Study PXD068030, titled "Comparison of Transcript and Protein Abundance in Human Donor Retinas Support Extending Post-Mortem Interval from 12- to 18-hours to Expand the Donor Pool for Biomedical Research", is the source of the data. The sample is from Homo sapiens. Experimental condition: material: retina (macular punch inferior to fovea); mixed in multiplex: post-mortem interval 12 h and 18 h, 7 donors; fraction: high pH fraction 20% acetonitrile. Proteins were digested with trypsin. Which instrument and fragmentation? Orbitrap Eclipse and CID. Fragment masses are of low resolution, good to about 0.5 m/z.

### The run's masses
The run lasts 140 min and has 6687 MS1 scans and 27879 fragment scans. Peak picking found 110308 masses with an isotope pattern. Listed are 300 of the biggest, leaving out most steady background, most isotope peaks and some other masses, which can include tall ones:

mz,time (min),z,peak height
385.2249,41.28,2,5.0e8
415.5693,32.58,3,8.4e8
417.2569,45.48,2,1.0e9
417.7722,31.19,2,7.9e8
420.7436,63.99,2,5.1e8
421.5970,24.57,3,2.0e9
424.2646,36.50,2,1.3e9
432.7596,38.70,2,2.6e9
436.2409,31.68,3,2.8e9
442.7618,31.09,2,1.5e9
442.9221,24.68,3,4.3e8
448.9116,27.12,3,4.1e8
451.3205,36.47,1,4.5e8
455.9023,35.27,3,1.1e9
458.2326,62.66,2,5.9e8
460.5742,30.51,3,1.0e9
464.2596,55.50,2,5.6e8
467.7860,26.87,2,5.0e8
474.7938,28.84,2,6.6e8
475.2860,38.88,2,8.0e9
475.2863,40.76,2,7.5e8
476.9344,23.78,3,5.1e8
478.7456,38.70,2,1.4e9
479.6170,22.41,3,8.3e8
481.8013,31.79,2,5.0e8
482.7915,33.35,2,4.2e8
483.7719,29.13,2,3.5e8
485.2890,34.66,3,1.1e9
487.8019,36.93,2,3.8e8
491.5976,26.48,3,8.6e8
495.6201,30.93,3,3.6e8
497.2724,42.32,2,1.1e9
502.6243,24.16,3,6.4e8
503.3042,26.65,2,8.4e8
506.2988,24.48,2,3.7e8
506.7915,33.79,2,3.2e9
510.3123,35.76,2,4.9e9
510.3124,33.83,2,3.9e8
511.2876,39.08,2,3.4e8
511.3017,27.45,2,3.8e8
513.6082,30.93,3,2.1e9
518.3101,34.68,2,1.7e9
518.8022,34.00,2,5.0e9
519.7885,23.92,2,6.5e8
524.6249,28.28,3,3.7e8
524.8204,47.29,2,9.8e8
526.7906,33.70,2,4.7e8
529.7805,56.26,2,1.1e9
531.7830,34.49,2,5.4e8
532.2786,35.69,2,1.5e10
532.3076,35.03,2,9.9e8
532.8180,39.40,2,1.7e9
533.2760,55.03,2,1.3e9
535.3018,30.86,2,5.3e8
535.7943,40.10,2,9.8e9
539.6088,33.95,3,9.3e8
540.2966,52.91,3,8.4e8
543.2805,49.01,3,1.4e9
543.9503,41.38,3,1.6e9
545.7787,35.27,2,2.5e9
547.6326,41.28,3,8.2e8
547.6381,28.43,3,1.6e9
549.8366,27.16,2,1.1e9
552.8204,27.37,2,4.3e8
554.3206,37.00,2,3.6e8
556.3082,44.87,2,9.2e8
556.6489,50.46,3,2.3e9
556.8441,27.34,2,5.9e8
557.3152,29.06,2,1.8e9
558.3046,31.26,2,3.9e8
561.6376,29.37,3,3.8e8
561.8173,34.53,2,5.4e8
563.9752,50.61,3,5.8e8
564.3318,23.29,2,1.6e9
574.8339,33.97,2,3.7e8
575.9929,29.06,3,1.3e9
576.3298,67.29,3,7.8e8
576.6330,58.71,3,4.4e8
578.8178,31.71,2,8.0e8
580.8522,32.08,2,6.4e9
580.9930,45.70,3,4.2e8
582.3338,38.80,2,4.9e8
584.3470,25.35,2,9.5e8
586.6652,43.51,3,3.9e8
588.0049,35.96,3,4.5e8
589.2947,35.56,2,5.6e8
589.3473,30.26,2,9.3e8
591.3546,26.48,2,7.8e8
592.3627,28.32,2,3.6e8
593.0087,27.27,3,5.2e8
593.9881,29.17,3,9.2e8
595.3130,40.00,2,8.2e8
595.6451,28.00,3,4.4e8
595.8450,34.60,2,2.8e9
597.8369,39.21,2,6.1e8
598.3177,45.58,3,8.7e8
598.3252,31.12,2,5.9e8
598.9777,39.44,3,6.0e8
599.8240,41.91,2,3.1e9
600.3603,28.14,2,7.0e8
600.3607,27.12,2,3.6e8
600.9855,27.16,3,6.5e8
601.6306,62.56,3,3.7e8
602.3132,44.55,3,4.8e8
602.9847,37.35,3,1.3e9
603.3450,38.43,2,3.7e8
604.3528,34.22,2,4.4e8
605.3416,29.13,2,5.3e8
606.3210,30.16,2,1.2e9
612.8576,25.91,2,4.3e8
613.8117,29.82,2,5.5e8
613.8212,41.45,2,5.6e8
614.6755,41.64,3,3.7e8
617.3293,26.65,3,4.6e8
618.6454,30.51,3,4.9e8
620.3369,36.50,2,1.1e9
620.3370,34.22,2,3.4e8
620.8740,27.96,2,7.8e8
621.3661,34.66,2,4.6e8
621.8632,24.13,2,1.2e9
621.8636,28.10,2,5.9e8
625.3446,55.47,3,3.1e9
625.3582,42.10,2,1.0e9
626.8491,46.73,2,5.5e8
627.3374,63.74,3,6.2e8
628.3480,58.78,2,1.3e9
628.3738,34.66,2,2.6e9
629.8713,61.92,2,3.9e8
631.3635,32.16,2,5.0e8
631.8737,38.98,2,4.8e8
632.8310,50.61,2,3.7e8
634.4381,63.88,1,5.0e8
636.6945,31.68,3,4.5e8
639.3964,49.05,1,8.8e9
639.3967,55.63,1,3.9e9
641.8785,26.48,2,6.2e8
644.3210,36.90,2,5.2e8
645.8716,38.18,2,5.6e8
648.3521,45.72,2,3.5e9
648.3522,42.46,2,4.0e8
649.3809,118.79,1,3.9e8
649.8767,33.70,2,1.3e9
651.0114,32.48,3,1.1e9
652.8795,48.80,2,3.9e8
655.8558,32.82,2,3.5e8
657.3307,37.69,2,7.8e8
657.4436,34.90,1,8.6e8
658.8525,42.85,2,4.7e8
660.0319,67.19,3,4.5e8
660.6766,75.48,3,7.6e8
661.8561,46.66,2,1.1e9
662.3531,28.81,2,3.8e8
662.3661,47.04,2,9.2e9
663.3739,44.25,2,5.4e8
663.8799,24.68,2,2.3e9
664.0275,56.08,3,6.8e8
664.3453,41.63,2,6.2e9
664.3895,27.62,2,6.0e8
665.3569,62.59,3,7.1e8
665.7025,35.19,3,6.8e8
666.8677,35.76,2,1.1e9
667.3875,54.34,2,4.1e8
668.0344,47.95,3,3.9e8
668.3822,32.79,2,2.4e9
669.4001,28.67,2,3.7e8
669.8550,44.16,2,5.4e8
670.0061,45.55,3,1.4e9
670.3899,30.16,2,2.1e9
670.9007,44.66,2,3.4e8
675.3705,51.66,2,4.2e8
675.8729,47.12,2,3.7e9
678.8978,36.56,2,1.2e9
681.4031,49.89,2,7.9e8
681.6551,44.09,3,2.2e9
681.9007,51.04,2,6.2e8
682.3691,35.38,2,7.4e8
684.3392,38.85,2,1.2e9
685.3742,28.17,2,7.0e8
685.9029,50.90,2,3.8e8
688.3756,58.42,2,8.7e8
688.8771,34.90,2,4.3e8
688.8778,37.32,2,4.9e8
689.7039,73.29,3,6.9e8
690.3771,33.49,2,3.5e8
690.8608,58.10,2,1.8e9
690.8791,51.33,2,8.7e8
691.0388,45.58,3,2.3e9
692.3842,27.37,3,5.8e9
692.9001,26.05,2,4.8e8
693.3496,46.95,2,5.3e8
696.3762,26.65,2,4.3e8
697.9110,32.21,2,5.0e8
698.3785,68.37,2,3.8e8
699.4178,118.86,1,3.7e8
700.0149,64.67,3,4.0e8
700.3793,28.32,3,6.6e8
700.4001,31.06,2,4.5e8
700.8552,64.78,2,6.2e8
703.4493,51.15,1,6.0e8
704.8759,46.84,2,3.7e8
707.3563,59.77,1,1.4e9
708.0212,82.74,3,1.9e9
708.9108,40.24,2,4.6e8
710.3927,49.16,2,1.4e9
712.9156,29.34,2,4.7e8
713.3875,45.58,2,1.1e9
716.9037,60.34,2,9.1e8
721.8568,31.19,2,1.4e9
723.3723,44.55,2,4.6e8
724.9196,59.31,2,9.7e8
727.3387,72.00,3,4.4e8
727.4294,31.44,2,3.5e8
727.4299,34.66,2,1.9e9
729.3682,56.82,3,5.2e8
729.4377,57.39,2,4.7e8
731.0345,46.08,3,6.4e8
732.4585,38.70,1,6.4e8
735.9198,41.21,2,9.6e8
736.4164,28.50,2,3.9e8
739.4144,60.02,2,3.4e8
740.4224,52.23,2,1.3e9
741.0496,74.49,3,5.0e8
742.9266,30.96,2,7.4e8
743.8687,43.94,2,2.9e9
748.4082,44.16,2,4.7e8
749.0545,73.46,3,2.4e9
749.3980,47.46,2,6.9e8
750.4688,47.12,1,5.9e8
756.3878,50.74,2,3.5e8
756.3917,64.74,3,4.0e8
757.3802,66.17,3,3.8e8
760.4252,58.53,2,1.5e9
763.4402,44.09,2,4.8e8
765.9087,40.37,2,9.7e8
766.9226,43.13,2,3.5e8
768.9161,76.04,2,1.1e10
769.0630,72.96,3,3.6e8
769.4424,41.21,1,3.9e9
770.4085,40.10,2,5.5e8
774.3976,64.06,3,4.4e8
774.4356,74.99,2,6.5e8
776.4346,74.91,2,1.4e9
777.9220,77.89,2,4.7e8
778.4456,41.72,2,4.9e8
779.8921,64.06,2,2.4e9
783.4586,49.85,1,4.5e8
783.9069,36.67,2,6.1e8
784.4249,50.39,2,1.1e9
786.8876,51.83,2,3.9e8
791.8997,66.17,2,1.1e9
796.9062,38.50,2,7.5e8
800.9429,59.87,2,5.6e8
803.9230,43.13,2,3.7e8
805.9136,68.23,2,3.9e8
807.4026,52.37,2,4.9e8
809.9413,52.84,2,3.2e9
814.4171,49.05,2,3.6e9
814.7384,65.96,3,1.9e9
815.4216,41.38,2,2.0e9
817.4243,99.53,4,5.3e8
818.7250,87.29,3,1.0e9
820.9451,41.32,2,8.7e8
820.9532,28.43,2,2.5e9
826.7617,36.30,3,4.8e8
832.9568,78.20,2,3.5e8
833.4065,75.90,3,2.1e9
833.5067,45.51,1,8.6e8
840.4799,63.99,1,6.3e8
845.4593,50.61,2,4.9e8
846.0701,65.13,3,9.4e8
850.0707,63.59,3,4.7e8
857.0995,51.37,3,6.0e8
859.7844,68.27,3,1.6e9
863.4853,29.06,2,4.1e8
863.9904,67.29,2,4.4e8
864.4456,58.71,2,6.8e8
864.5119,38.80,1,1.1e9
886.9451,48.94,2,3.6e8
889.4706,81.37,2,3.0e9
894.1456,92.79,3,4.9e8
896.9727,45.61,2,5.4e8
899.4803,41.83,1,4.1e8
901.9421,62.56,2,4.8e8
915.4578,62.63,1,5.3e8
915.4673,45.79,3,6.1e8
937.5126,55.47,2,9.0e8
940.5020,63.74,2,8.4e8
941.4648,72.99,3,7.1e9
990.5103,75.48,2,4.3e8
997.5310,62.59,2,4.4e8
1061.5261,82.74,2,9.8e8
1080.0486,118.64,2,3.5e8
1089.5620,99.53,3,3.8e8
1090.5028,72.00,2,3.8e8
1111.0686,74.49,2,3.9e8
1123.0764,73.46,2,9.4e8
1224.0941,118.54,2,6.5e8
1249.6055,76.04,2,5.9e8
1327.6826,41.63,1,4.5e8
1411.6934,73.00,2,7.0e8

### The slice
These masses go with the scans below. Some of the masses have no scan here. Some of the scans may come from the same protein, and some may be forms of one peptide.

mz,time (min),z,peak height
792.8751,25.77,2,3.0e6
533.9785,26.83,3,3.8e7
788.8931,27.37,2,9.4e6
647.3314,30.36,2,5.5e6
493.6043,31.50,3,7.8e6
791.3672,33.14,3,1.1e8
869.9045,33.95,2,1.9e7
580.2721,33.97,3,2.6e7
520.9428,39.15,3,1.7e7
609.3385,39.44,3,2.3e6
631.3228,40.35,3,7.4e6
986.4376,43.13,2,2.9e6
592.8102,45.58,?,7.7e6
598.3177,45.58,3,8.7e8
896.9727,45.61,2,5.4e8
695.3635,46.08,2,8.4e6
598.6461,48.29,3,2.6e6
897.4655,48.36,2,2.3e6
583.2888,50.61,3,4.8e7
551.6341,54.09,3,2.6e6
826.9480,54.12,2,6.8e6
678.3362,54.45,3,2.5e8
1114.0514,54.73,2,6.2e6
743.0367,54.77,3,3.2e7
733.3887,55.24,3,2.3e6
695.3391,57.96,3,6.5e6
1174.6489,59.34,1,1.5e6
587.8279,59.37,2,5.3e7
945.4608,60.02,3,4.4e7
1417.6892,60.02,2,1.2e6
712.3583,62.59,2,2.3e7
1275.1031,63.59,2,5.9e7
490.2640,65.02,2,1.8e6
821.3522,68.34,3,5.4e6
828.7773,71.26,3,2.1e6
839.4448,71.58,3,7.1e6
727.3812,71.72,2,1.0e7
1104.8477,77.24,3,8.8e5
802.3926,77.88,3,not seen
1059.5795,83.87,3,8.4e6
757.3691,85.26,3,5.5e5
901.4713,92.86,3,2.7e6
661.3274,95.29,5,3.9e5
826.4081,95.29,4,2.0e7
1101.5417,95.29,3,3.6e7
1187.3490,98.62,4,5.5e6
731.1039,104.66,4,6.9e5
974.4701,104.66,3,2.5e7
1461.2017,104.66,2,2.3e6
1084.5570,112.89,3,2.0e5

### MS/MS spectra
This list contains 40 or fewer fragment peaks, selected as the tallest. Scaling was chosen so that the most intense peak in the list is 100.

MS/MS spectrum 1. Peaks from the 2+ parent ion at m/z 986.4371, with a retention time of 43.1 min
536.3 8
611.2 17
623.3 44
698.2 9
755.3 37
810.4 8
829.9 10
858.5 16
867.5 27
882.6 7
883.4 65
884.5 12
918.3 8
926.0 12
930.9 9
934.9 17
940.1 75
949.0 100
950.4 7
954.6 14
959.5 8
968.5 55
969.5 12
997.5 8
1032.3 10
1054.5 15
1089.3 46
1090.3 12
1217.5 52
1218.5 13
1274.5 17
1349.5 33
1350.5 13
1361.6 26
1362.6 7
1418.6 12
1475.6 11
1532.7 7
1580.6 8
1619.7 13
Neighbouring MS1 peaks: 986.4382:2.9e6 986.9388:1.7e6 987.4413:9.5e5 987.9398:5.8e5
Fragment assignments: 611.2: y8, 698.2: y9, 755.3: y10, 918.3: y11, 1032.3: y13, 1089.3: y14, 1349.5: y16, 1580.6: y19, 536.3: b3, 623.3: b4, 883.4: b6, 997.5: b8, 1054.5: b9, 1217.5: b10, 1274.5: b11, 1361.6: b12, 1418.6: b13, 1475.6: b14, 1532.7: b15, 1619.7: b16, 884.5: b6 iso1, 1090.3: y14 iso1, 1218.5: b10 iso1, 1350.5: y16 iso1, 1362.6: b12 iso1
First choice: [+304.2071]-SSGSPYGGGYGSGGGSGGYG
Confidence in the match: 99%
Could also be: none
Source protein: Heterogeneous nuclear ribonucleoprotein A3 (HNRNPA3, P51991)

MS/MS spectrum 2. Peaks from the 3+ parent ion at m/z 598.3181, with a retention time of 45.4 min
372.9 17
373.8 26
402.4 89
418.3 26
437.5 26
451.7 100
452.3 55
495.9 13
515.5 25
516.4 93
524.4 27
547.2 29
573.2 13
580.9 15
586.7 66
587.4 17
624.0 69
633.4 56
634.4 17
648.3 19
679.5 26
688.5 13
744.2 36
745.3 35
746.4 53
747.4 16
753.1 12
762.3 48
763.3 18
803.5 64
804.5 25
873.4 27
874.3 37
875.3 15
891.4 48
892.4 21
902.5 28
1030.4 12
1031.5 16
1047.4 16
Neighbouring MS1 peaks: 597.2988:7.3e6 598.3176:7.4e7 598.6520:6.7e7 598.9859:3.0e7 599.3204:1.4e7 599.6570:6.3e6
Fragment assignments: 547.2: y4, 648.3: y5, 762.3: y6, 891.4: y7, 495.9: y8++, 1047.4: y9, 524.4: y9++, 580.9: y10++, 633.4: b3, 746.4: b4, 803.5: b5, 902.5: b6, 451.7: b6++, 1031.5: b7, 516.4: b7++, 624.0: b9++, 753.1: b11++, 873.4: y7-H2O, 1030.4: y9-NH3, 418.3: b1 or y3, 679.5: b10-H2O++ or y12-H2O++, 688.5: b10++ or y12++, 634.4: b3 iso1, 747.4: b4 iso1, 763.3: y6 iso1, 804.5: b5 iso1, 892.4: y7 iso1
First choice: [+304.2071]-LSQIGVENTEENR
Confidence in the match: 99%
Could also be: none
Source protein: Fructose-bisphosphate aldolase C (ALDOC, P09972)

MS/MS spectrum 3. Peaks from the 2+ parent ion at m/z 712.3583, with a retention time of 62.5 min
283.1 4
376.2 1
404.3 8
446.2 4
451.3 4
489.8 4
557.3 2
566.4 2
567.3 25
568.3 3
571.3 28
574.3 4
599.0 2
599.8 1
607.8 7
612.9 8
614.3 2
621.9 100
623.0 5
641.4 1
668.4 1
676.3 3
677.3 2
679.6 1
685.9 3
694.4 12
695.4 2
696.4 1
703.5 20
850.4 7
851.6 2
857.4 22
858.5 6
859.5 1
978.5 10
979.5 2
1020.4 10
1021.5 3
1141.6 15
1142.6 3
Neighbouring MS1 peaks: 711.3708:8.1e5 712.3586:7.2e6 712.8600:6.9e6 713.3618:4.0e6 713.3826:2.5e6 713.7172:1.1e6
Fragment assignments: 283.1: y2, 446.2: y3, 574.3: y4, 857.4: y7, 1020.4: y8, 404.3: b1, 567.3: b2, 850.4: b5, 978.5: b6, 1141.6: b7, 568.3: b2 iso1, 851.6: b5 iso1, 858.5: y7 iso1, 979.5: b6 iso1, 1021.5: y8 iso1, 1142.6: b7 iso1
First choice: [+304.2071]-VYPGEQYTY
Confidence in the match: 99%
Could also be: none
Source protein: Ceruloplasmin (CP, P00450)

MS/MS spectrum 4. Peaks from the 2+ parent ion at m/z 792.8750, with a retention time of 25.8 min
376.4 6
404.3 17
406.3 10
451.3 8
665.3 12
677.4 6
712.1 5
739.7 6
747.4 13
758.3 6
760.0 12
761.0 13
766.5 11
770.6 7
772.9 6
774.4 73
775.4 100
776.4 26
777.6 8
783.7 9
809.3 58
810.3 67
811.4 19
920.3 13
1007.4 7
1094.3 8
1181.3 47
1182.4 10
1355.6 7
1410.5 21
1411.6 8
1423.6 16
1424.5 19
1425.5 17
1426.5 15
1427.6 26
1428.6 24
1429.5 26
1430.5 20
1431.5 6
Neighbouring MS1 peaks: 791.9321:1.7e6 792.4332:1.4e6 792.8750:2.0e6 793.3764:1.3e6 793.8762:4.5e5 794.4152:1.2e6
Fragment assignments: 920.3: y8, 1007.4: y9, 1094.3: y10, 1181.3: y11, 404.3: b1, 665.3: b4, 1410.5: b11, 376.4: a1, 783.7: p-H2O++, 1182.4: y11 iso1, 1411.6: b11 iso1
First choice: [+304.2071]-VSSSPC[+57.0215]AAC[+57.0215]ADR
Confidence in the match: 65%
Could also be: [+304.2071]-GESSC[+57.0215]PVC[+57.0215]QTR 15%
More than one sequence is compatible with the scan.
Source protein: C->U-editing enzyme APOBEC-2 (APOBEC2, Q9Y235), if the peptide is right

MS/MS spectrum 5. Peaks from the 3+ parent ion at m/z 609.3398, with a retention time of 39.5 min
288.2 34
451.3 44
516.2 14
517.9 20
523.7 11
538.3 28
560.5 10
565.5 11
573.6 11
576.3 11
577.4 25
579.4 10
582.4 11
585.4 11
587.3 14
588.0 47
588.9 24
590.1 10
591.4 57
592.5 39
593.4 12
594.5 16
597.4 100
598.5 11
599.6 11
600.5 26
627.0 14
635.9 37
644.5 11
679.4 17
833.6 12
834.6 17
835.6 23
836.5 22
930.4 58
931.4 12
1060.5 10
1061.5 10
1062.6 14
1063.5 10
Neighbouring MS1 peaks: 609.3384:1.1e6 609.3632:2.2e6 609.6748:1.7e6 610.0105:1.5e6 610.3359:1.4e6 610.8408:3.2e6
Fragment assignments: -
First choice: no reliable match

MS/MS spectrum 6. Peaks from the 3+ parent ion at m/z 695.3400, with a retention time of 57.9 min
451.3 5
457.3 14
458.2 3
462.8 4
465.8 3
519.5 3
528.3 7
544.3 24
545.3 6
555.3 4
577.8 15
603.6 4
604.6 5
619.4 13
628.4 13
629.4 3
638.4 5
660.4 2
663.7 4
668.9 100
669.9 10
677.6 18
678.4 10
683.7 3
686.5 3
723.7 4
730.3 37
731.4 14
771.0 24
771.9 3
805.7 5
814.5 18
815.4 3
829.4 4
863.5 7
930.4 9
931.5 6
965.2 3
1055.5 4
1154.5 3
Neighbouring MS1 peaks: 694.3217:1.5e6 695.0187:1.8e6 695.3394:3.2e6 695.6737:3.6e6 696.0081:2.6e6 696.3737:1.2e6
Fragment assignments: 457.3: y4, 544.3: y5, 730.3: y6, 829.4: y7, 930.4: y8, 465.8: y8++, 1055.5: b6, 1154.5: b7, 577.8: b7++, 628.4: b8++, 677.6: b9++, 771.0: b10++, 814.5: b11++, 619.4: b8-H2O++, 668.9: b9-H2O++, 458.2: y4 iso1, 545.3: y5 iso1, 731.4: y6 iso1, 931.5: y8 iso1
First choice: [+304.2071]-N[+0.9840]QYDNDVTVWSPQGR
Confidence in the match: 55%
Could also be: [+304.2071]-NQYDN[+0.9840]DVTVWSPQGR 30%; [+304.2071]-NQ[+0.9840]YDNDVTVWSPQGR 10%
These differ only in where the modification sits.
Source protein: Proteasome subunit alpha type-1 (PSMA1, P25786)

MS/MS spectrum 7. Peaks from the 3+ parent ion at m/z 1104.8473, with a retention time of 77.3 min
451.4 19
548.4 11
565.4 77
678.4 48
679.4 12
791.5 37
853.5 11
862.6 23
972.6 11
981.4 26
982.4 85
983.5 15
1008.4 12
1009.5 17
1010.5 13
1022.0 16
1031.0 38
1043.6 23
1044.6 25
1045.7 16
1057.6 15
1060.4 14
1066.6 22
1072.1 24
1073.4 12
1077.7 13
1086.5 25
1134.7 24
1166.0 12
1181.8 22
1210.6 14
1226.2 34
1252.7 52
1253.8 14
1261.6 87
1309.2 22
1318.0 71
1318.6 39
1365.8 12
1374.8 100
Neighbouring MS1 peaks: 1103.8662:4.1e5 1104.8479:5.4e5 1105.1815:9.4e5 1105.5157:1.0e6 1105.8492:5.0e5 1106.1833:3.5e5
Fragment assignments: 451.4: y1, 565.4: y2, 678.4: y3, 791.5: y4, 862.6: y5, 1181.8: y8, 1252.7: y9, 1166.0: y19++, 853.5: b5, 982.4: b6, 1210.6: b8, 981.4: b15++, 1031.0: b16++, 1066.6: b17++, 1226.2: b20++, 1261.6: b21++, 1318.0: b22++, 1374.8: b23++, 548.4: y2-NH3, 972.6: b15-H2O++, 1022.0: b16-H2O++, 1057.6: b17-H2O++, 1309.2: b22-H2O++, 1365.8: b23-H2O++, 679.4: y3 iso1, 983.5: b6 iso1, 1253.8: y9 iso1
First choice: [+304.2071]-GSC[+57.0215]EDEPMDSTM[+15.9949]DDAVAGDFALINK[+304.2071]
Confidence in the match: 75%
Could also be: [+304.2071]-GSC[+57.0215]EDEPM[+15.9949]DSTMDDAVAGDFALINK[+304.2071] 15%
These differ only in where the modification sits.
Source protein: Arginyl-tRNA--protein transferase 1 (ATE1, O95260)

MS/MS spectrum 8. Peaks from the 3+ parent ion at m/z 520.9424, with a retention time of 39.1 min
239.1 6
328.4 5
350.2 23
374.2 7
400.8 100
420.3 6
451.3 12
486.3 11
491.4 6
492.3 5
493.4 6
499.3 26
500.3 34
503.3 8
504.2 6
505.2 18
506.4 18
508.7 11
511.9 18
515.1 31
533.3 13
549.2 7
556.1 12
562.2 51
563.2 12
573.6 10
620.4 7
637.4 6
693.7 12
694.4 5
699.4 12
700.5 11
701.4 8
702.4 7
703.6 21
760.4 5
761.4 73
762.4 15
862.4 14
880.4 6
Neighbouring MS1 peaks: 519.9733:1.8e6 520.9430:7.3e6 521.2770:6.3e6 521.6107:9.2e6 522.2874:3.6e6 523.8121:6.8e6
Fragment assignments: 505.2: y4, 562.2: y5, 699.4: y6, 350.2: y6++, 400.8: y7++, 533.3: b2, 761.4: b4, 862.4: b5, 500.3: b6++, 637.4: b9++, 693.7: b10++, 491.4: b6-H2O++, 563.2: y5 iso1, 762.4: b4 iso1
First choice: [+304.2071]-VELDTHGC[+57.0215]GLR
Confidence in the match: 99%
Could also be: none
Source protein: Vacuolar protein sorting-associated protein 11 homolog (VPS11, Q9H270)

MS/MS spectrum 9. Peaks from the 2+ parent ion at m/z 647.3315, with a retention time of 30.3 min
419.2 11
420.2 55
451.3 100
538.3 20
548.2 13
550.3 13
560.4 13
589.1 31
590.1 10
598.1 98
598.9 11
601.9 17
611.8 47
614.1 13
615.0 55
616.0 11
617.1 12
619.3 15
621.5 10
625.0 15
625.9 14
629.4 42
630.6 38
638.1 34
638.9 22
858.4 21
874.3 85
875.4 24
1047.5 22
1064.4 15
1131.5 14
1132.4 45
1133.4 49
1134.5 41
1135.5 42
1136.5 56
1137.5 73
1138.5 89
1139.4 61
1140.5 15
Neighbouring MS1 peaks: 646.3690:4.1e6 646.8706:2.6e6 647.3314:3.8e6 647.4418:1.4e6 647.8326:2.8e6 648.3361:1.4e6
Fragment assignments: 874.3: y8, 420.2: b1, 858.4: b6, 419.2: y3-NH3, 638.1: p-H2O++, 875.4: y8 iso1
First choice: [+304.2071]-DGGNPLC[+57.0215]TR
Confidence in the match: 90%
Could also be: none
Source protein: Vacuolar protein sorting-associated protein 11 homolog (VPS11, Q9H270)

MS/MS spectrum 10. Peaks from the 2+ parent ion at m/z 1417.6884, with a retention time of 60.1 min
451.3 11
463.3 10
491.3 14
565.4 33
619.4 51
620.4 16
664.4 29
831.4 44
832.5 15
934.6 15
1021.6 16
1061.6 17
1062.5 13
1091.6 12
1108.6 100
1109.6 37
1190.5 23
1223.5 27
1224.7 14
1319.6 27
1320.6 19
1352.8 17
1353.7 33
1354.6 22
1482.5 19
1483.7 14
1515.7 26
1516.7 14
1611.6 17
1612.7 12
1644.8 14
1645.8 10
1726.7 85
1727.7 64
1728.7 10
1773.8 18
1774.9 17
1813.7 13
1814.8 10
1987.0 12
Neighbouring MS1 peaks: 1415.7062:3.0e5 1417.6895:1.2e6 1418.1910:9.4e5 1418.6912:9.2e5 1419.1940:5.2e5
Fragment assignments: 451.3: y1, 565.4: y2, 664.4: y3, 934.6: y6, 1021.6: y7, 1108.6: y8, 1223.5: y9, 1352.8: y10, 1515.7: y11, 1644.8: y12, 1773.8: y13, 491.3: b1, 619.4: b2, 831.4: b4, 1061.6: b6, 1190.5: b7, 1319.6: b8, 1611.6: b10, 1726.7: b11, 1813.7: b12, 1091.6: y8-NH3, 1987.0: y15-NH3, 463.3: a1, 620.4: b2 iso1, 832.5: b4 iso1, 1062.5: b6 iso1, 1109.6: y8 iso1, 1224.7: y9 iso1, 1320.6: b8 iso1, 1516.7: y11 iso1, 1612.7: b10 iso1, 1645.8: y12 iso1, 1727.7: b11 iso1, 1774.9: y13 iso1, 1814.8: b12 iso1
First choice: [+304.2071]-WQPDTEEEYEDSSGNVVNK[+304.2071]
Confidence in the match: 99%
Could also be: none
Source protein: Splicing factor 3A subunit 3 (SF3A3, Q12874)

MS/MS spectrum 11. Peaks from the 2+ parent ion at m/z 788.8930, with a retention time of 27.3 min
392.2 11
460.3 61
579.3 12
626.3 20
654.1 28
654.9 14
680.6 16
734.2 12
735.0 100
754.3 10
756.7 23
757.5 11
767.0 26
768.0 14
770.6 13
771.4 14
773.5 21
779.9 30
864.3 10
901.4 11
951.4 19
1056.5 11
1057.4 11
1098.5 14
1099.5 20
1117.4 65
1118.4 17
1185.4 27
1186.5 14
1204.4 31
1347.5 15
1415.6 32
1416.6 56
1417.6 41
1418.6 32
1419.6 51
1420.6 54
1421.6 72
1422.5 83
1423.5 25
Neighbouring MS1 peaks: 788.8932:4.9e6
Fragment assignments: 460.3: y4, 864.3: y8, 951.4: y9, 1098.5: y10, 1185.4: y11, 392.2: b1, 626.3: b3, 901.4: b6, 1117.4: b8, 1204.4: b9, 1099.5: b8-H2O, 779.9: p-H2O++, 1118.4: b8 iso1
First choice: [+304.2071]-SSFSSTSESPTR
Confidence in the match: 99%
Could also be: none
Source protein: SH3 and cysteine-rich domain-containing protein 2 (STAC2, Q6ZMT1)

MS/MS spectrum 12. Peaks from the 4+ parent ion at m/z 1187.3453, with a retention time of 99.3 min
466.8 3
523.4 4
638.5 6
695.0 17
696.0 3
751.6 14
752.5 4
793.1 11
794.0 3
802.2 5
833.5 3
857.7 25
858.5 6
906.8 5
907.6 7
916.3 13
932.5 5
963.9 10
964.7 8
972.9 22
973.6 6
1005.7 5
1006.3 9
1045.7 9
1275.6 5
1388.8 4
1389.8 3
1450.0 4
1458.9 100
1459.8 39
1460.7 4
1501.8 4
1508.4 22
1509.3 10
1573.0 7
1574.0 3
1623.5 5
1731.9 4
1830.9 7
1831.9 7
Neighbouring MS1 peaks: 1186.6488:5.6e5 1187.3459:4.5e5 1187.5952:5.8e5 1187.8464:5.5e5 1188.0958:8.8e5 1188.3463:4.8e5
Fragment assignments: -
First choice: no confident match

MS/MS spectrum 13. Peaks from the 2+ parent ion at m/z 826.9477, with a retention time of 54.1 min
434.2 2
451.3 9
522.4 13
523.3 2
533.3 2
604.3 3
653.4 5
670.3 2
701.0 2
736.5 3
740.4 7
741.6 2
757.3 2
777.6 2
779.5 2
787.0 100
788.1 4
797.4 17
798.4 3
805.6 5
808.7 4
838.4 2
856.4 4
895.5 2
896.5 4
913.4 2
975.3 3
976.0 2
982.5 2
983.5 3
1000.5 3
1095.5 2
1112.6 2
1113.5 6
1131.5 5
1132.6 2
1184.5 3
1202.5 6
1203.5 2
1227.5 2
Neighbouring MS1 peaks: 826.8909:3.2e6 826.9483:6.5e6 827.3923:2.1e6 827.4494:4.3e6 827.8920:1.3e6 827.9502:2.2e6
Fragment assignments: 451.3: y1, 522.4: y2, 653.4: y3, 740.4: y4, 797.4: y5, 896.5: y6, 670.3: b7, 757.3: b8, 856.4: b9, 913.4: b10, 1000.5: b11, 1131.5: b12, 1202.5: b13, 838.4: b9-H2O, 982.5: b11-H2O, 1113.5: b12-H2O, 1184.5: b13-H2O, 1132.6: b12 iso1, 1203.5: b13 iso1
First choice: GILAADESVGSMAK[+304.2071]
Confidence in the match: 99%
Could also be: none
Source protein: Fructose-bisphosphate aldolase C (ALDOC, P09972)

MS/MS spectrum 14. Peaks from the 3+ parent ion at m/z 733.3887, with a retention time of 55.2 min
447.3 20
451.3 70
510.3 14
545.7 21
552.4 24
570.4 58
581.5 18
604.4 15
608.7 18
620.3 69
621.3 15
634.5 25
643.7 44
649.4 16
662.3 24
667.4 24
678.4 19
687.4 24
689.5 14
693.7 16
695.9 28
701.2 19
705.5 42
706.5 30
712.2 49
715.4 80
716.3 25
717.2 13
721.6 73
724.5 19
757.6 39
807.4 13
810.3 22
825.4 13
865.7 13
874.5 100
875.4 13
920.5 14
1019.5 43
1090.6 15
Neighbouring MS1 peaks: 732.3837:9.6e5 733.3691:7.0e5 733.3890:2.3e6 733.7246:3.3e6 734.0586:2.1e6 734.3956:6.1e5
Fragment assignments: 451.3: y1, 552.4: y2, 667.4: y3, 724.5: y4, 825.4: y5, 620.3: b3, 570.4: b8++, 643.7: b9++, 687.4: b10++, 874.5: b14++, 649.4: y3-H2O, 807.4: y5-H2O, 678.4: b10-H2O++, 757.6: b12-H2O++, 621.3: b3 iso1
First choice: [+304.2071]-GEEPPPEVFSTGDTK[+304.2071]
Confidence in the match: 99%
Could also be: none
Source protein: AT-rich interactive domain-containing protein 1B (ARID1B, Q8NFD5)

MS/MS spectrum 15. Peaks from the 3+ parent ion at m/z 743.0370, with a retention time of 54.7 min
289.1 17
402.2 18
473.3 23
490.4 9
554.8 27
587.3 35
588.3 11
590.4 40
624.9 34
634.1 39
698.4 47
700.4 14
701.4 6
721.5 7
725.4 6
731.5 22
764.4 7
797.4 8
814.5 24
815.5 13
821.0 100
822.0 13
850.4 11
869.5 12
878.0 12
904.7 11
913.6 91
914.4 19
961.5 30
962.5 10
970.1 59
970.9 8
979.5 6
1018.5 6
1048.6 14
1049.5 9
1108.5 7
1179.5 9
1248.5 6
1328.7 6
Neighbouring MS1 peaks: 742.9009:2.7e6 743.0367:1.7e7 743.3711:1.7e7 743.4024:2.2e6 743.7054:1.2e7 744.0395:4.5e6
Fragment assignments: 289.1: y2, 402.2: y3, 473.3: y4, 587.3: y5, 700.4: y6, 814.5: y7, 961.5: y8, 1048.6: y9, 624.9: y11++, 721.5: b5, 850.4: b6, 979.5: b7, 490.4: b7++, 1108.5: b8, 554.8: b8++, 1179.5: b9, 590.4: b9++, 634.1: b10++, 764.4: b12++, 821.0: b13++, 878.0: b14++, 913.6: b15++, 970.1: b16++, 698.4: b11-H2O++, 797.4: y14++ or y7-NH3, 588.3: y5 iso1, 701.4: y6 iso1, 815.5: y7 iso1, 962.5: y8 iso1, 1049.5: y9 iso1
First choice: [+304.2071]-SGGQSEEEASFNLNAINR
Confidence in the match: 99%
Could also be: none
Source protein: Fructose-bisphosphate aldolase C (ALDOC, P09972)

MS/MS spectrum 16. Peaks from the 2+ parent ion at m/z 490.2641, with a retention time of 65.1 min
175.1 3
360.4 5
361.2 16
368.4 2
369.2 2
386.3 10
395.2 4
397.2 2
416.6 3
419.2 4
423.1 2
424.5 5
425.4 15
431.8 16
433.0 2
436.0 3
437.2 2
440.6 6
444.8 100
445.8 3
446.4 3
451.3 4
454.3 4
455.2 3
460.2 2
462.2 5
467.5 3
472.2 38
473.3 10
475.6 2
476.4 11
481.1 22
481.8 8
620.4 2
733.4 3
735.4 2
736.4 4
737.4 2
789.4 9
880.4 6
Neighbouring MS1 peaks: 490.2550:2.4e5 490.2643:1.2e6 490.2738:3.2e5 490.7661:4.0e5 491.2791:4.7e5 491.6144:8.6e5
Fragment assignments: -
First choice: not identified

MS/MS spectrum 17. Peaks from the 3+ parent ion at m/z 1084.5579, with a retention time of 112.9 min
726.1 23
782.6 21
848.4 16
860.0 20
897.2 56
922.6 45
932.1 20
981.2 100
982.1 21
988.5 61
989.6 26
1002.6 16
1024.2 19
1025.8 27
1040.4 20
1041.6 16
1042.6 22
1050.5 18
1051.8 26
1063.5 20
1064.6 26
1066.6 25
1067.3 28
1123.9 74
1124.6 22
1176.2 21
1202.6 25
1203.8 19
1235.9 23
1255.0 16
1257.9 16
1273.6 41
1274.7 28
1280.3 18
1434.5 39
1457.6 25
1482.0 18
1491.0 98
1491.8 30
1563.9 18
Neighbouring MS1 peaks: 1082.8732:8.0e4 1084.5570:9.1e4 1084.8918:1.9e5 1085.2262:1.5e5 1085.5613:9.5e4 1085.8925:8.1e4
Fragment assignments: 988.5: y8, 1202.6: y10, 1273.6: y11, 1064.6: b7, 1563.9: b11, 897.2: b13++, 1025.8: b16++, 1255.0: b20++, 1434.5: b23++, 1491.0: b24++, 981.2: b15-H2O++, 1067.3: b17-H2O++, 1123.9: b18-H2O++, 1482.0: b24-H2O++, 989.6: y8 iso1, 1203.8: y10 iso1, 1274.7: y11 iso1
First choice: [+304.2071]-VM[+15.9949]VDSLVEQEIQTSVATLDETEELPR
Confidence in the match: 60%
Could also be: none
Source protein: Nuclear pore complex protein Nup107 (NUP107, P57740), if the peptide is right

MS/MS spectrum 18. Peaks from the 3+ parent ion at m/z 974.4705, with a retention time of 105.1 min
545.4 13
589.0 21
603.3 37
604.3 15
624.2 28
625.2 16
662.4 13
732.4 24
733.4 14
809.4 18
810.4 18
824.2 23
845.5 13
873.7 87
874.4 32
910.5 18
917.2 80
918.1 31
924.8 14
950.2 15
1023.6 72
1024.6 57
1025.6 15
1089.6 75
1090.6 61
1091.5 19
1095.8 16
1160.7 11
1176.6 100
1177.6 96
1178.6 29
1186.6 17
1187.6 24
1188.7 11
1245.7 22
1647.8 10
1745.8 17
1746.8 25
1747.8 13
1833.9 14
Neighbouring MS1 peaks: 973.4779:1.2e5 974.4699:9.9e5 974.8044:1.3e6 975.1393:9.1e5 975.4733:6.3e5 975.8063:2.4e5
Fragment assignments: 603.3: y5, 732.4: y6, 845.5: y7, 1089.6: y9, 545.4: y9++, 1176.6: y10, 589.0: y10++, 950.2: y16++, 662.4: b3, 809.4: b4, 910.5: b5, 1023.6: b6, 1186.6: b7, 824.2: b11++, 1745.8: b12, 873.7: b12++, 917.2: b13++, 1095.8: b16++, 604.3: y5 iso1, 733.4: y6 iso1, 1024.6: b6 iso1, 1090.6: y9 iso1
First choice: [+304.2071]-DLEFTIYDDDDVSPFLEGLEER
Confidence in the match: 99%
Could also be: none
Source protein: Proteasome subunit alpha type-1 (PSMA1, P25786)

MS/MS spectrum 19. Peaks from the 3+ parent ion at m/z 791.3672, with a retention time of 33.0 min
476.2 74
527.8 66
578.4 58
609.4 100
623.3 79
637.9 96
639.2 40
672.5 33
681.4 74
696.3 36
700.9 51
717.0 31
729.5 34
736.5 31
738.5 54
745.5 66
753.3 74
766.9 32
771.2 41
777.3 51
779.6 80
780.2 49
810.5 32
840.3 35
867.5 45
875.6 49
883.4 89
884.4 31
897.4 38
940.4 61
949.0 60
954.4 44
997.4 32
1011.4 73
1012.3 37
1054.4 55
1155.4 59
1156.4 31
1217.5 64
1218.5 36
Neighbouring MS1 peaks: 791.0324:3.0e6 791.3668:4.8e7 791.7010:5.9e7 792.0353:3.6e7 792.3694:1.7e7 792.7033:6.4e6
Relative to scan 1, the neutral mass is about 400.22 Da heavier. The peaks in common include scan 1's b4, b6, b8, b9 and b10. Moved by the same mass: scan 1's y8 to 1011.4 (y11 here), y10 to 1155.4 (y13 here).
Fragment assignments: 476.2: y4, 639.2: y5, 696.3: y6, 753.3: y7, 840.3: y8, 897.4: y9, 954.4: y10, 1011.4: y11, 1155.4: y13, 578.4: y13++, 717.0: y16++, 745.5: y17++, 875.6: y19++, 623.3: b4, 883.4: b6, 940.4: b7, 997.4: b8, 1054.4: b9, 1217.5: b10, 637.9: b11++, 681.4: b12++, 738.5: b14++, 766.9: b15++, 810.5: b16++, 867.5: b18++, 949.0: b19++, 884.4: b6 iso1, 1012.3: y11 iso1, 1156.4: y13 iso1, 1218.5: b10 iso1
First choice: [+304.2071]-SSGSPYGGGYGSGGGSGGYGSR[+0.9840]R
Confidence in the match: 80%
Could also be: [+304.2071]-SSGSPYGGGYGSGGGSGGYGSRR[+0.9840] 10%
These differ only in where the modification sits.
Source protein: Heterogeneous nuclear ribonucleoprotein A3 (HNRNPA3, P51991)

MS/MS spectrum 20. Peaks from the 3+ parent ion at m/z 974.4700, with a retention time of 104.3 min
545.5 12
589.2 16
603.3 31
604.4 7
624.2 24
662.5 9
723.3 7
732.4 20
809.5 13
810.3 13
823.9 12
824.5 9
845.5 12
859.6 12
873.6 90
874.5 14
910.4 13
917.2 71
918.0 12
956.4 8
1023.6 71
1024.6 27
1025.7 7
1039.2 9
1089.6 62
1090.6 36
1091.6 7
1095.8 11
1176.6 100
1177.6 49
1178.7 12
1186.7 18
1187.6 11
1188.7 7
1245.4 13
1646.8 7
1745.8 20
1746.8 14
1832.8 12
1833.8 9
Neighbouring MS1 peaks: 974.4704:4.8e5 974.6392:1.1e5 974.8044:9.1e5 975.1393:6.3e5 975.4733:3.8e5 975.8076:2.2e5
Same precursor as scan 18. The peaks in common include scan 18's b16++, y5, y6, y7, y9, y9++, y10 and y10++.
Fragment assignments: 603.3: y5, 732.4: y6, 845.5: y7, 1089.6: y9, 545.5: y9++, 1176.6: y10, 589.2: y10++, 662.5: b3, 809.5: b4, 910.4: b5, 1023.6: b6, 1186.7: b7, 1646.8: b11, 823.9: b11++, 1745.8: b12, 873.6: b12++, 1832.8: b13, 917.2: b13++, 1039.2: b15++, 1095.8: b16++, 1245.4: b19++, 859.6: y15-H2O++, 956.4: b14-H2O++, 604.4: y5 iso1, 1024.6: b6 iso1, 1090.6: y9 iso1, 1177.6: y10 iso1, 1187.6: b7 iso1, 1746.8: b12 iso1, 1833.8: b13 iso1
First choice: [+304.2071]-DLEFTIYDDDDVSPFLEGLEER
Confidence in the match: 99%
Could also be: none
Source protein: Proteasome subunit alpha type-1 (PSMA1, P25786)

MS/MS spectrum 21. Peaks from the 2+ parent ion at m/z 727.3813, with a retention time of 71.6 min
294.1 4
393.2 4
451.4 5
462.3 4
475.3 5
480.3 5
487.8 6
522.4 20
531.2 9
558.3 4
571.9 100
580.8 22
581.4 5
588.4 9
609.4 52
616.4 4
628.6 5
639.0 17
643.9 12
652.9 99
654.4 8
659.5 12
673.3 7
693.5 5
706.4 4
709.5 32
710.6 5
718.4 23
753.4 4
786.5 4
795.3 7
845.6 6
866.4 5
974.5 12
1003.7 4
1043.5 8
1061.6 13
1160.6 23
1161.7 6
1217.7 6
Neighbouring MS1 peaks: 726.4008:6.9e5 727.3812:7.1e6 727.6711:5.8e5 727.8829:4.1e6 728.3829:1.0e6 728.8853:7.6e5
Fragment assignments: 294.1: y3, 393.2: y4, 480.3: y5, 609.4: y6, 795.3: y8, 866.4: y9, 475.3: b2, 588.4: b3, 659.5: b4, 845.6: b6, 974.5: b7, 1061.6: b8, 1160.6: b9, 1217.7: b10, 462.3: y5-H2O, 706.4: y7-H2O, 1043.5: b8-H2O, 718.4: p-H2O++, 1161.7: b9 iso1
First choice: [+304.2071]-GILAADESVGSM
Confidence in the match: 99%
Could also be: none
Source protein: Fructose-bisphosphate aldolase C (ALDOC, P09972)

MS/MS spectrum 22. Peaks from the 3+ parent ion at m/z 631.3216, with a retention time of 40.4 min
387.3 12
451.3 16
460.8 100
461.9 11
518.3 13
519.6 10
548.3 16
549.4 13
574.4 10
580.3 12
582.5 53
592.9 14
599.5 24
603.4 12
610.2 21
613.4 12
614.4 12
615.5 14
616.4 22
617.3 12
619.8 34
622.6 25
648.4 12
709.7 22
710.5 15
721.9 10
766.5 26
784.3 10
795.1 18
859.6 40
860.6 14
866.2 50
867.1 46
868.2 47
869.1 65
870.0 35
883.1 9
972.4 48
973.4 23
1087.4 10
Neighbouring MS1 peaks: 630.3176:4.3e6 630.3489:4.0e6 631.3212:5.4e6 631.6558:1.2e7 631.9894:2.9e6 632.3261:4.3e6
Fragment assignments: 784.3: y6, 972.4: y8, 1087.4: y9, 460.8: b5++, 766.5: b10++, 795.1: b11++, 859.6: b12++, 648.4: a3, 973.4: y8 iso1
First choice: [+304.2071]-RQSEDSTFYLGER
Confidence in the match: 99%
Could also be: none
Source protein: Ceruloplasmin (CP, P00450)

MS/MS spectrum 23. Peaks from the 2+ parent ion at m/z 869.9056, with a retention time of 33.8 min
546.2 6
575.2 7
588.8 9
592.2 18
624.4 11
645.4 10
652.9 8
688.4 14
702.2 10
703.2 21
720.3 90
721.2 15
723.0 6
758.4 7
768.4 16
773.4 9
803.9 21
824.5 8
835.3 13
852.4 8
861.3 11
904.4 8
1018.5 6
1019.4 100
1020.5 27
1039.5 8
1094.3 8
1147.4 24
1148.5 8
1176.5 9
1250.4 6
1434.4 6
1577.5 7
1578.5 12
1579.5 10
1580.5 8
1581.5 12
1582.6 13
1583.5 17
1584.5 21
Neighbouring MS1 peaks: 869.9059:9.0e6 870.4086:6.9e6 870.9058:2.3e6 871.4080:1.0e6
Fragment assignments: 592.2: y4, 720.3: y5, 835.3: y6, 1094.3: y8, 1250.4: y10, 546.2: b3, 645.4: b4, 773.4: b5, 904.4: b6, 1019.4: b7, 1147.4: b8, 575.2: y4-NH3, 702.2: y5-H2O, 703.2: y5-NH3, 1176.5: y9-NH3, 721.2: y5 iso1, 1020.5: b7 iso1, 1148.5: b8 iso1
First choice: [+304.2071]-PSGVQMDQPC[+57.0215]C[+57.0215]R
Confidence in the match: 99%
Could also be: none
Source protein: Endophilin-A1 (SH3GL2, Q99962)

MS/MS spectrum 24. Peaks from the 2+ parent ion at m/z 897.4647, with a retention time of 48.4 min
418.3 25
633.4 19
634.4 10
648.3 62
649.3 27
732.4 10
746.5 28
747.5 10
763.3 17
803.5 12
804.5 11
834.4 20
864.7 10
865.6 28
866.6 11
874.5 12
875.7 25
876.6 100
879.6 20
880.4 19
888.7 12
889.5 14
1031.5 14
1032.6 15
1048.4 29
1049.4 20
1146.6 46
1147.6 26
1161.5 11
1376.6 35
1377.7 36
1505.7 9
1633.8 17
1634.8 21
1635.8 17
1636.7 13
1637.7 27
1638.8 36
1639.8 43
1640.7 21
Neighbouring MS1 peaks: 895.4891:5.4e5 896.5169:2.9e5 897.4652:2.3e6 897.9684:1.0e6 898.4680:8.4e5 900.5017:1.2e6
Against scan 2, the neutral mass is about 0.98 Da heavier. The peaks in common include scan 2's b3, b4, b5, b7 and y5.
Fragment assignments: 648.3: y5, 763.3: y6, 1048.4: y9, 1161.5: y10, 1376.6: y12, 633.4: b3, 746.5: b4, 803.5: b5, 1031.5: b7, 1146.6: b8, 1505.7: b11, 418.3: b1 or y3, 888.7: p-H2O++, 634.4: b3 iso1, 649.3: y5 iso1, 747.5: b4 iso1, 1049.4: y9 iso1, 1147.6: b8 iso1, 1377.7: y12 iso1
First choice: [+304.2071]-LSQIGVEN[+0.9840]TEENR
Confidence in the match: 98%
Could also be: none
Source protein: Fructose-bisphosphate aldolase C (ALDOC, P09972)

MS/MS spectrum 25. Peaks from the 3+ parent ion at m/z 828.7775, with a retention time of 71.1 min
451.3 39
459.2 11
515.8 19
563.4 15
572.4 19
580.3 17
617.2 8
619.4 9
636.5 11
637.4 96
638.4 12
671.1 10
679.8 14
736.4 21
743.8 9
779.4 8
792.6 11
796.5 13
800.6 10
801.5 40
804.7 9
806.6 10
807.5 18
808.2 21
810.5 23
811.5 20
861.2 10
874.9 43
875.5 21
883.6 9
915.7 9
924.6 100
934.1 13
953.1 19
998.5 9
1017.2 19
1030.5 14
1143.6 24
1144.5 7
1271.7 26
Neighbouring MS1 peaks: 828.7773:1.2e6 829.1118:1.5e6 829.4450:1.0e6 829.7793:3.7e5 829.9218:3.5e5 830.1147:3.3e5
Fragment assignments: 451.3: y1, 580.3: y2, 637.4: y3, 736.4: y4, 883.6: y5, 998.5: y6, 1030.5: b6, 1143.6: b7, 1271.7: b8, 636.5: b8++, 679.8: b9++, 743.8: b10++, 801.5: b11++, 874.9: b12++, 924.6: b13++, 953.1: b14++, 619.4: y3-H2O, 915.7: b13-H2O++, 563.4: b2 or y2-NH3, 671.1: b9-H2O++ or y9++, 638.4: y3 iso1, 1144.5: b7 iso1
First choice: [+304.2071]-EEPQELLQSQDFVGEK[+304.2071]
Confidence in the match: 99%
Could also be: none
Source protein: Arginyl-tRNA--protein transferase 1 (ATE1, O95260)

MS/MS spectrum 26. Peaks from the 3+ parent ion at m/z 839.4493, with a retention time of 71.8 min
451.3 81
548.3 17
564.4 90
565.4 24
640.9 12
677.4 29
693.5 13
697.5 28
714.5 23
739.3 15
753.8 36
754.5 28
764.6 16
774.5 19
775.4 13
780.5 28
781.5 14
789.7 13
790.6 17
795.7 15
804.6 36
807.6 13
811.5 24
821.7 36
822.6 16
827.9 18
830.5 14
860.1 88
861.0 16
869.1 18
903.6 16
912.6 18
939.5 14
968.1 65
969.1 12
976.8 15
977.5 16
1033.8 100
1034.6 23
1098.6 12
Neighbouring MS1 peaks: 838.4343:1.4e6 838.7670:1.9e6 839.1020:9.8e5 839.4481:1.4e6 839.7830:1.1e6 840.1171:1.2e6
Fragment assignments: 451.3: y1, 564.4: y2, 693.5: y3, 780.5: y4, 677.4: b4, 774.5: b5, 640.9: b9++, 697.5: b10++, 753.8: b11++, 804.6: b12++, 869.1: b13++, 912.6: b14++, 1033.8: b16++, 860.1: b13-H2O++, 903.6: b14-H2O++, 968.1: b15-H2O++, 565.4: y2 iso1, 781.5: y4 iso1
First choice: [+304.2071]-ITSAPDM[+15.9949]EDILTESEIK[+304.2071]
Confidence in the match: 90%
Could also be: none
Source protein: Translin-associated protein X (TSNAX, Q99598)

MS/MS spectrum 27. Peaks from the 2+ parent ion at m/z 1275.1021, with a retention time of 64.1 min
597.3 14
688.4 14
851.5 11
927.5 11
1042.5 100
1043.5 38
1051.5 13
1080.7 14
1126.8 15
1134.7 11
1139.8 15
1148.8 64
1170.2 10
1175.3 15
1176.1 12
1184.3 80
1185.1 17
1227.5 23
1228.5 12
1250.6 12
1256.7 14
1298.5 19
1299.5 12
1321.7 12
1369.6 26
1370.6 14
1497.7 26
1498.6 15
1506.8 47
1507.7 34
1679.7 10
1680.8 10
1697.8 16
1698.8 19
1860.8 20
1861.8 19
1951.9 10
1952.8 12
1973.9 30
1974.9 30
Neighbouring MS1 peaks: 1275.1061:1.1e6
Fragment assignments: 688.4: y6, 851.5: y7, 1051.5: y9, 1250.6: y11, 1321.7: y12, 1506.8: y15, 1951.9: y20, 597.3: b2, 927.5: b6, 1042.5: b7, 1227.5: b10, 1298.5: b11, 1369.6: b12, 1497.7: b13, 1697.8: b15, 1860.8: b16, 1973.9: b17, 1148.8: b20++, 1184.3: b21++, 1679.7: b15-H2O, 1043.5: b7 iso1, 1228.5: b10 iso1, 1299.5: b11 iso1, 1370.6: b12 iso1, 1498.6: b13 iso1, 1507.7: y15 iso1, 1698.8: b15 iso1, 1861.8: b16 iso1, 1952.8: y20 iso1, 1974.9: b17 iso1
First choice: [+304.2071]-YEGSGEDGGAAAQSLYIANHAY with an M+1 precursor
Confidence in the match: 99%
Could also be: none
Source protein: Fructose-bisphosphate aldolase C (ALDOC, P09972)

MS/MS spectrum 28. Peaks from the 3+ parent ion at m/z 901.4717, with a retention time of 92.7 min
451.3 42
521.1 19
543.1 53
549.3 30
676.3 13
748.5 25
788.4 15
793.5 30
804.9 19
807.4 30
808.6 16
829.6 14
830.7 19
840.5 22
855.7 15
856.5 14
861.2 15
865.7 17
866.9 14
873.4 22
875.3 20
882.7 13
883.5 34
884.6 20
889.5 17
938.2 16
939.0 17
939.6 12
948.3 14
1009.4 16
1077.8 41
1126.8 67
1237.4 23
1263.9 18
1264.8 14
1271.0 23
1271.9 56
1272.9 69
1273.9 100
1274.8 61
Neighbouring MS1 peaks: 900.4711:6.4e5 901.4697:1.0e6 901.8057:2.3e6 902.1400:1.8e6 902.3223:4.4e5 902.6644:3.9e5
Fragment assignments: 451.3: y1, 807.4: y5, 1077.8: y18++, 549.3: b2, 748.5: b4, 829.6: b13++, 1126.8: b19++, 939.6: b15-H2O++, 808.6: y5 iso1
First choice: [+304.2071]-EDAQVAAEILEIADTPSGDK[+304.2071] with a sodium ion in place of a proton (+21.982 Da) (unlocalised)
Confidence in the match: 40%
Could also be: none
Source protein: Annexin A6 (ANXA6, P08133), if the peptide is right

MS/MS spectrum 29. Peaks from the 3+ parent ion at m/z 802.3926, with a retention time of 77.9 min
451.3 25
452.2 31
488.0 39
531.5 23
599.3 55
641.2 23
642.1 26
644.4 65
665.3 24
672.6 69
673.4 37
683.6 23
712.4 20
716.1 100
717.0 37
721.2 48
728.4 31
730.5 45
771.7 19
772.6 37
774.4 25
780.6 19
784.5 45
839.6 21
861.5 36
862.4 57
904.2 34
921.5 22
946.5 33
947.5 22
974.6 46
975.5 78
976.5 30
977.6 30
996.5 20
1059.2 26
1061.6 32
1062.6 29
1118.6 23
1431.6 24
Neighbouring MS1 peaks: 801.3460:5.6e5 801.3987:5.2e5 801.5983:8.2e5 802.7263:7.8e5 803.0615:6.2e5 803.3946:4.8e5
Fragment assignments: 452.2: y3, 599.3: y4, 728.4: y5, 946.5: y7, 644.4: y10++, 672.6: y11++, 1431.6: y12, 772.6: y13++, 861.5: b5, 974.6: b6, 1061.6: b7, 531.5: b7++, 1118.6: b8, 730.5: b11++, 839.6: b13++, 904.2: b14++, 1059.2: b16++, 947.5: y7 iso1
First choice: [+304.2071]-EELNAISGPN[+0.9840]EFAEFYNR
Confidence in the match: 80%
Could also be: none
Source protein: Splicing factor 3A subunit 3 (SF3A3, Q12874), if the peptide is right

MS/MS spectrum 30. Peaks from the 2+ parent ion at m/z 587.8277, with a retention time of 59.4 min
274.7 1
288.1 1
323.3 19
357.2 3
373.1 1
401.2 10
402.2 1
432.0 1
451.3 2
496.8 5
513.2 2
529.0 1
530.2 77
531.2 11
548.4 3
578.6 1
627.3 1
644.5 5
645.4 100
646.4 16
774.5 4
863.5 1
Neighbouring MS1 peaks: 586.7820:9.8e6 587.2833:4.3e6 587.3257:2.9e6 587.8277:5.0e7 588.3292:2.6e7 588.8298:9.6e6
Fragment assignments: 451.3: y1, 548.4: y2, 645.4: y3, 774.5: y4, 288.1: b2, 401.2: b3, 530.2: b4, 513.2: b4-NH3, 402.2: b3 iso1, 531.2: b4 iso1, 646.4: y3 iso1
First choice: [+42.0106]-MNLEPPK[+304.2071]
Confidence in the match: 99%
Could also be: none
Source protein: Retinal rod rhodopsin-sensitive cGMP 3',5'-cyclic phosphodiesterase subunit gamma (PDE6G, P18545)

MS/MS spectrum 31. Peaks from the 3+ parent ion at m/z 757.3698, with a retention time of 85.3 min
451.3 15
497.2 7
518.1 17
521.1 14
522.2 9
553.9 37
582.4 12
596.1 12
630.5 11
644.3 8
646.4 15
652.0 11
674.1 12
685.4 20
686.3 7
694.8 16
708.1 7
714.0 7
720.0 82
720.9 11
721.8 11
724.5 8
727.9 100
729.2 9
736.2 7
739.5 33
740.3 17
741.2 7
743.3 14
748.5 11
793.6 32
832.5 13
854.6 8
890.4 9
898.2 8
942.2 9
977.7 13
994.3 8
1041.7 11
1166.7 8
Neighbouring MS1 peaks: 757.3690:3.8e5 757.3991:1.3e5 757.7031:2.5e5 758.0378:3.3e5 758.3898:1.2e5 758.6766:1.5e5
Fragment assignments: 685.4: y7, 832.5: y8, 553.9: b9++, 582.4: b10++, 646.4: b11++, 720.0: b12++, 793.6: b13++, 942.2: b16++, 977.7: b17++, 1041.7: b18++, 686.3: y7 iso1
First choice: [+304.2071]-LSGGDDDAAGQFFPEAAQVA
Confidence in the match: 60%
Could also be: none
Source protein: Annexin A6 (ANXA6, P08133), if the peptide is right

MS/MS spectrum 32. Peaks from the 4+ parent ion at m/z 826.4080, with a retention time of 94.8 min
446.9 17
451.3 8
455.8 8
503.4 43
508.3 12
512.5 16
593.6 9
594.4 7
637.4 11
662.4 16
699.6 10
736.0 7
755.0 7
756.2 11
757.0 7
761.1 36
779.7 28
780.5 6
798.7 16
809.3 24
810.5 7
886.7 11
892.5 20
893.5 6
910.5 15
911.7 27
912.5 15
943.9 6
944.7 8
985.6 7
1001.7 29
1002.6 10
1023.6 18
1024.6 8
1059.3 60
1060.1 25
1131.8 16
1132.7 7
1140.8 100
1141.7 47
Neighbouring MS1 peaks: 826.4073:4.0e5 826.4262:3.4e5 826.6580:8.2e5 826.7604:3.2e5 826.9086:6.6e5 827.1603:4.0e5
Relative to scan 18, this peptide measures about 381.21 Da heavier. Shared peaks include that scan's b3, b4, b5 and b6. Moved by the same mass, divided by the ion's charge: that scan's y9++ to 736.0 (y12++ here), y10++ to 779.7 (y13++ here), y16++ to 1140.8 (y19++ here).
Fragment assignments: 736.0: y12++, 779.7: y13++, 886.7: y15++, 943.9: y16++, 1001.7: y17++, 1059.3: y18++, 1140.8: y19++, 761.1: y19+++, 798.7: y20+++, 662.4: b3, 809.3: b4, 910.5: b5, 1023.6: b6, 512.5: b6++, 892.5: b5-H2O, 810.5: b4 iso1, 893.5: b5-H2O iso1, 1024.6: b6 iso1
First choice: [+304.2071]-DLEFTIYDDDDVSPFLEGLEERPQR
Confidence in the match: 90%
Could also be: none
Source protein: Proteasome subunit alpha type-1 (PSMA1, P25786)

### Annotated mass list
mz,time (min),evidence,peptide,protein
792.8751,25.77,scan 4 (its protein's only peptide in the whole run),[+304.2071]-VSSSPC[+57.0215]AAC[+57.0215]ADR (uncertain),"APOBEC2, if the peptide is right (rests on one peptide)"
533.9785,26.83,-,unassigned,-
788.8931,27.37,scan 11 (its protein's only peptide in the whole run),[+304.2071]-SSFSSTSESPTR,STAC2 (rests on one peptide)
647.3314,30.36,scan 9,[+304.2071]-DGGNPLC[+57.0215]TR,VPS11
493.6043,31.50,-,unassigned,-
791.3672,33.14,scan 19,[+304.2071]-SSGSPYGGGYGSGGGSGGYGSR[+0.9840]R (site uncertain),HNRNPA3
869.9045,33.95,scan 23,[+304.2071]-PSGVQMDQPC[+57.0215]C[+57.0215]R,SH3GL2
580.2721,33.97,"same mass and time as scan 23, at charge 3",[+304.2071]-PSGVQMDQPC[+57.0215]C[+57.0215]R,SH3GL2
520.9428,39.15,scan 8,[+304.2071]-VELDTHGC[+57.0215]GLR,VPS11
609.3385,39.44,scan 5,unassigned,-
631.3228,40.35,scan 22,[+304.2071]-RQSEDSTFYLGER,CP
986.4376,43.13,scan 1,[+304.2071]-SSGSPYGGGYGSGGGSGGYG,HNRNPA3
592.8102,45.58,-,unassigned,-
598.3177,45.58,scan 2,[+304.2071]-LSQIGVENTEENR,ALDOC
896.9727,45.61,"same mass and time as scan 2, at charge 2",[+304.2071]-LSQIGVENTEENR,ALDOC
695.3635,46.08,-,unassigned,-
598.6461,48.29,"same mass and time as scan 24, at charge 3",[+304.2071]-LSQIGVEN[+0.9840]TEENR,ALDOC
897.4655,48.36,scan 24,[+304.2071]-LSQIGVEN[+0.9840]TEENR,ALDOC
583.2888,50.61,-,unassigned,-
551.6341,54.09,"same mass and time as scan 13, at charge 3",GILAADESVGSMAK[+304.2071],ALDOC
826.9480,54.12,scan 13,GILAADESVGSMAK[+304.2071],ALDOC
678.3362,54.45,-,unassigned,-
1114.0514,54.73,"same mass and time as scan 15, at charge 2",[+304.2071]-SGGQSEEEASFNLNAINR,ALDOC
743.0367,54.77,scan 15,[+304.2071]-SGGQSEEEASFNLNAINR,ALDOC
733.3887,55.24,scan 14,[+304.2071]-GEEPPPEVFSTGDTK[+304.2071],ARID1B
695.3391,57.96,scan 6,[+304.2071]-N[+0.9840]QYDNDVTVWSPQGR (site uncertain),PSMA1
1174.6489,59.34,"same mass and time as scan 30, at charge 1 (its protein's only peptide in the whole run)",[+42.0106]-MNLEPPK[+304.2071],PDE6G (rests on one peptide)
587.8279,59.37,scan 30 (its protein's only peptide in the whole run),[+42.0106]-MNLEPPK[+304.2071],PDE6G (rests on one peptide)
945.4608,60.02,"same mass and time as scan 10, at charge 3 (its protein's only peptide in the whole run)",[+304.2071]-WQPDTEEEYEDSSGNVVNK[+304.2071],SF3A3 (rests on one peptide)
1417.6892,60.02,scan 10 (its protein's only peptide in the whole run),[+304.2071]-WQPDTEEEYEDSSGNVVNK[+304.2071],SF3A3 (rests on one peptide)
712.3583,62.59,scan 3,[+304.2071]-VYPGEQYTY,CP
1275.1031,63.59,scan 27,[+304.2071]-YEGSGEDGGAAAQSLYIANHAY with an M+1 precursor,ALDOC
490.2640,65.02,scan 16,unassigned,-
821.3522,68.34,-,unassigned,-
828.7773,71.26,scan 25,[+304.2071]-EEPQELLQSQDFVGEK[+304.2071],ATE1
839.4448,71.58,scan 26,[+304.2071]-ITSAPDM[+15.9949]EDILTESEIK[+304.2071],TSNAX
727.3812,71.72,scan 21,[+304.2071]-GILAADESVGSM,ALDOC
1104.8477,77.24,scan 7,[+304.2071]-GSC[+57.0215]EDEPMDSTM[+15.9949]DDAVAGDFALINK[+304.2071] (site uncertain),ATE1
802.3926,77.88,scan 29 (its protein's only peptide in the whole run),[+304.2071]-EELNAISGPN[+0.9840]EFAEFYNR (uncertain),"SF3A3, if the peptide is right (rests on one peptide)"
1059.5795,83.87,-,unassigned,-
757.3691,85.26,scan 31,[+304.2071]-LSGGDDDAAGQFFPEAAQVA (uncertain),"ANXA6, if the peptide is right"
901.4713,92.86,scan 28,"[+304.2071]-EDAQVAAEILEIADTPSGDK[+304.2071] and a sodium ion in place of a proton (+21.982 Da), position not fixed by the fragments (only a guess)","ANXA6, if the peptide is right"
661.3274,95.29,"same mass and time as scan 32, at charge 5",[+304.2071]-DLEFTIYDDDDVSPFLEGLEERPQR,PSMA1
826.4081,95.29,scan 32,[+304.2071]-DLEFTIYDDDDVSPFLEGLEERPQR,PSMA1
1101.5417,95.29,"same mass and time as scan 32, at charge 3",[+304.2071]-DLEFTIYDDDDVSPFLEGLEERPQR,PSMA1
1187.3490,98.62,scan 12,unassigned,-
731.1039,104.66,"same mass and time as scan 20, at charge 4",[+304.2071]-DLEFTIYDDDDVSPFLEGLEER,PSMA1
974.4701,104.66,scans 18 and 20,[+304.2071]-DLEFTIYDDDDVSPFLEGLEER,PSMA1
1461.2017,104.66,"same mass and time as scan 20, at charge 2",[+304.2071]-DLEFTIYDDDDVSPFLEGLEER,PSMA1
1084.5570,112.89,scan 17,[+304.2071]-VM[+15.9949]VDSLVEQEIQTSVATLDETEELPR (uncertain),"NUP107, if the peptide is right"

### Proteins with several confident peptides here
- Scans 1 and 19: 2 peptides of Heterogeneous nuclear ribonucleoprotein A3 (HNRNPA3, P51991). These scans cover residues 355-377 of its 378 residues.
- Scans 2, 13, 15, 21, 24 and 27: 5 peptides of Fructose-bisphosphate aldolase C (ALDOC, P09972). These scans cover residues 29-42, 44-56, 272-289 and 343-364 of its 364 residues.
- Scans 3 and 22: 2 peptides of Ceruloplasmin (CP, P00450). These scans cover residues 149-157 and 720-732 of its 1065 residues.
- Scans 6, 18, 20 and 32: 3 peptides of Proteasome subunit alpha type-1 (PSMA1, P25786). These scans cover residues 4-18 and 218-242 of its 263 residues.
- Scans 7 and 25: 2 peptides of Arginyl-tRNA--protein transferase 1 (ATE1, O95260). These scans cover residues 109-133 and 161-176 of its 518 residues.
- Scans 8 and 9: 2 peptides of Vacuolar protein sorting-associated protein 11 homolog (VPS11, Q9H270). These scans cover residues 122-130 and 224-234 of its 941 residues.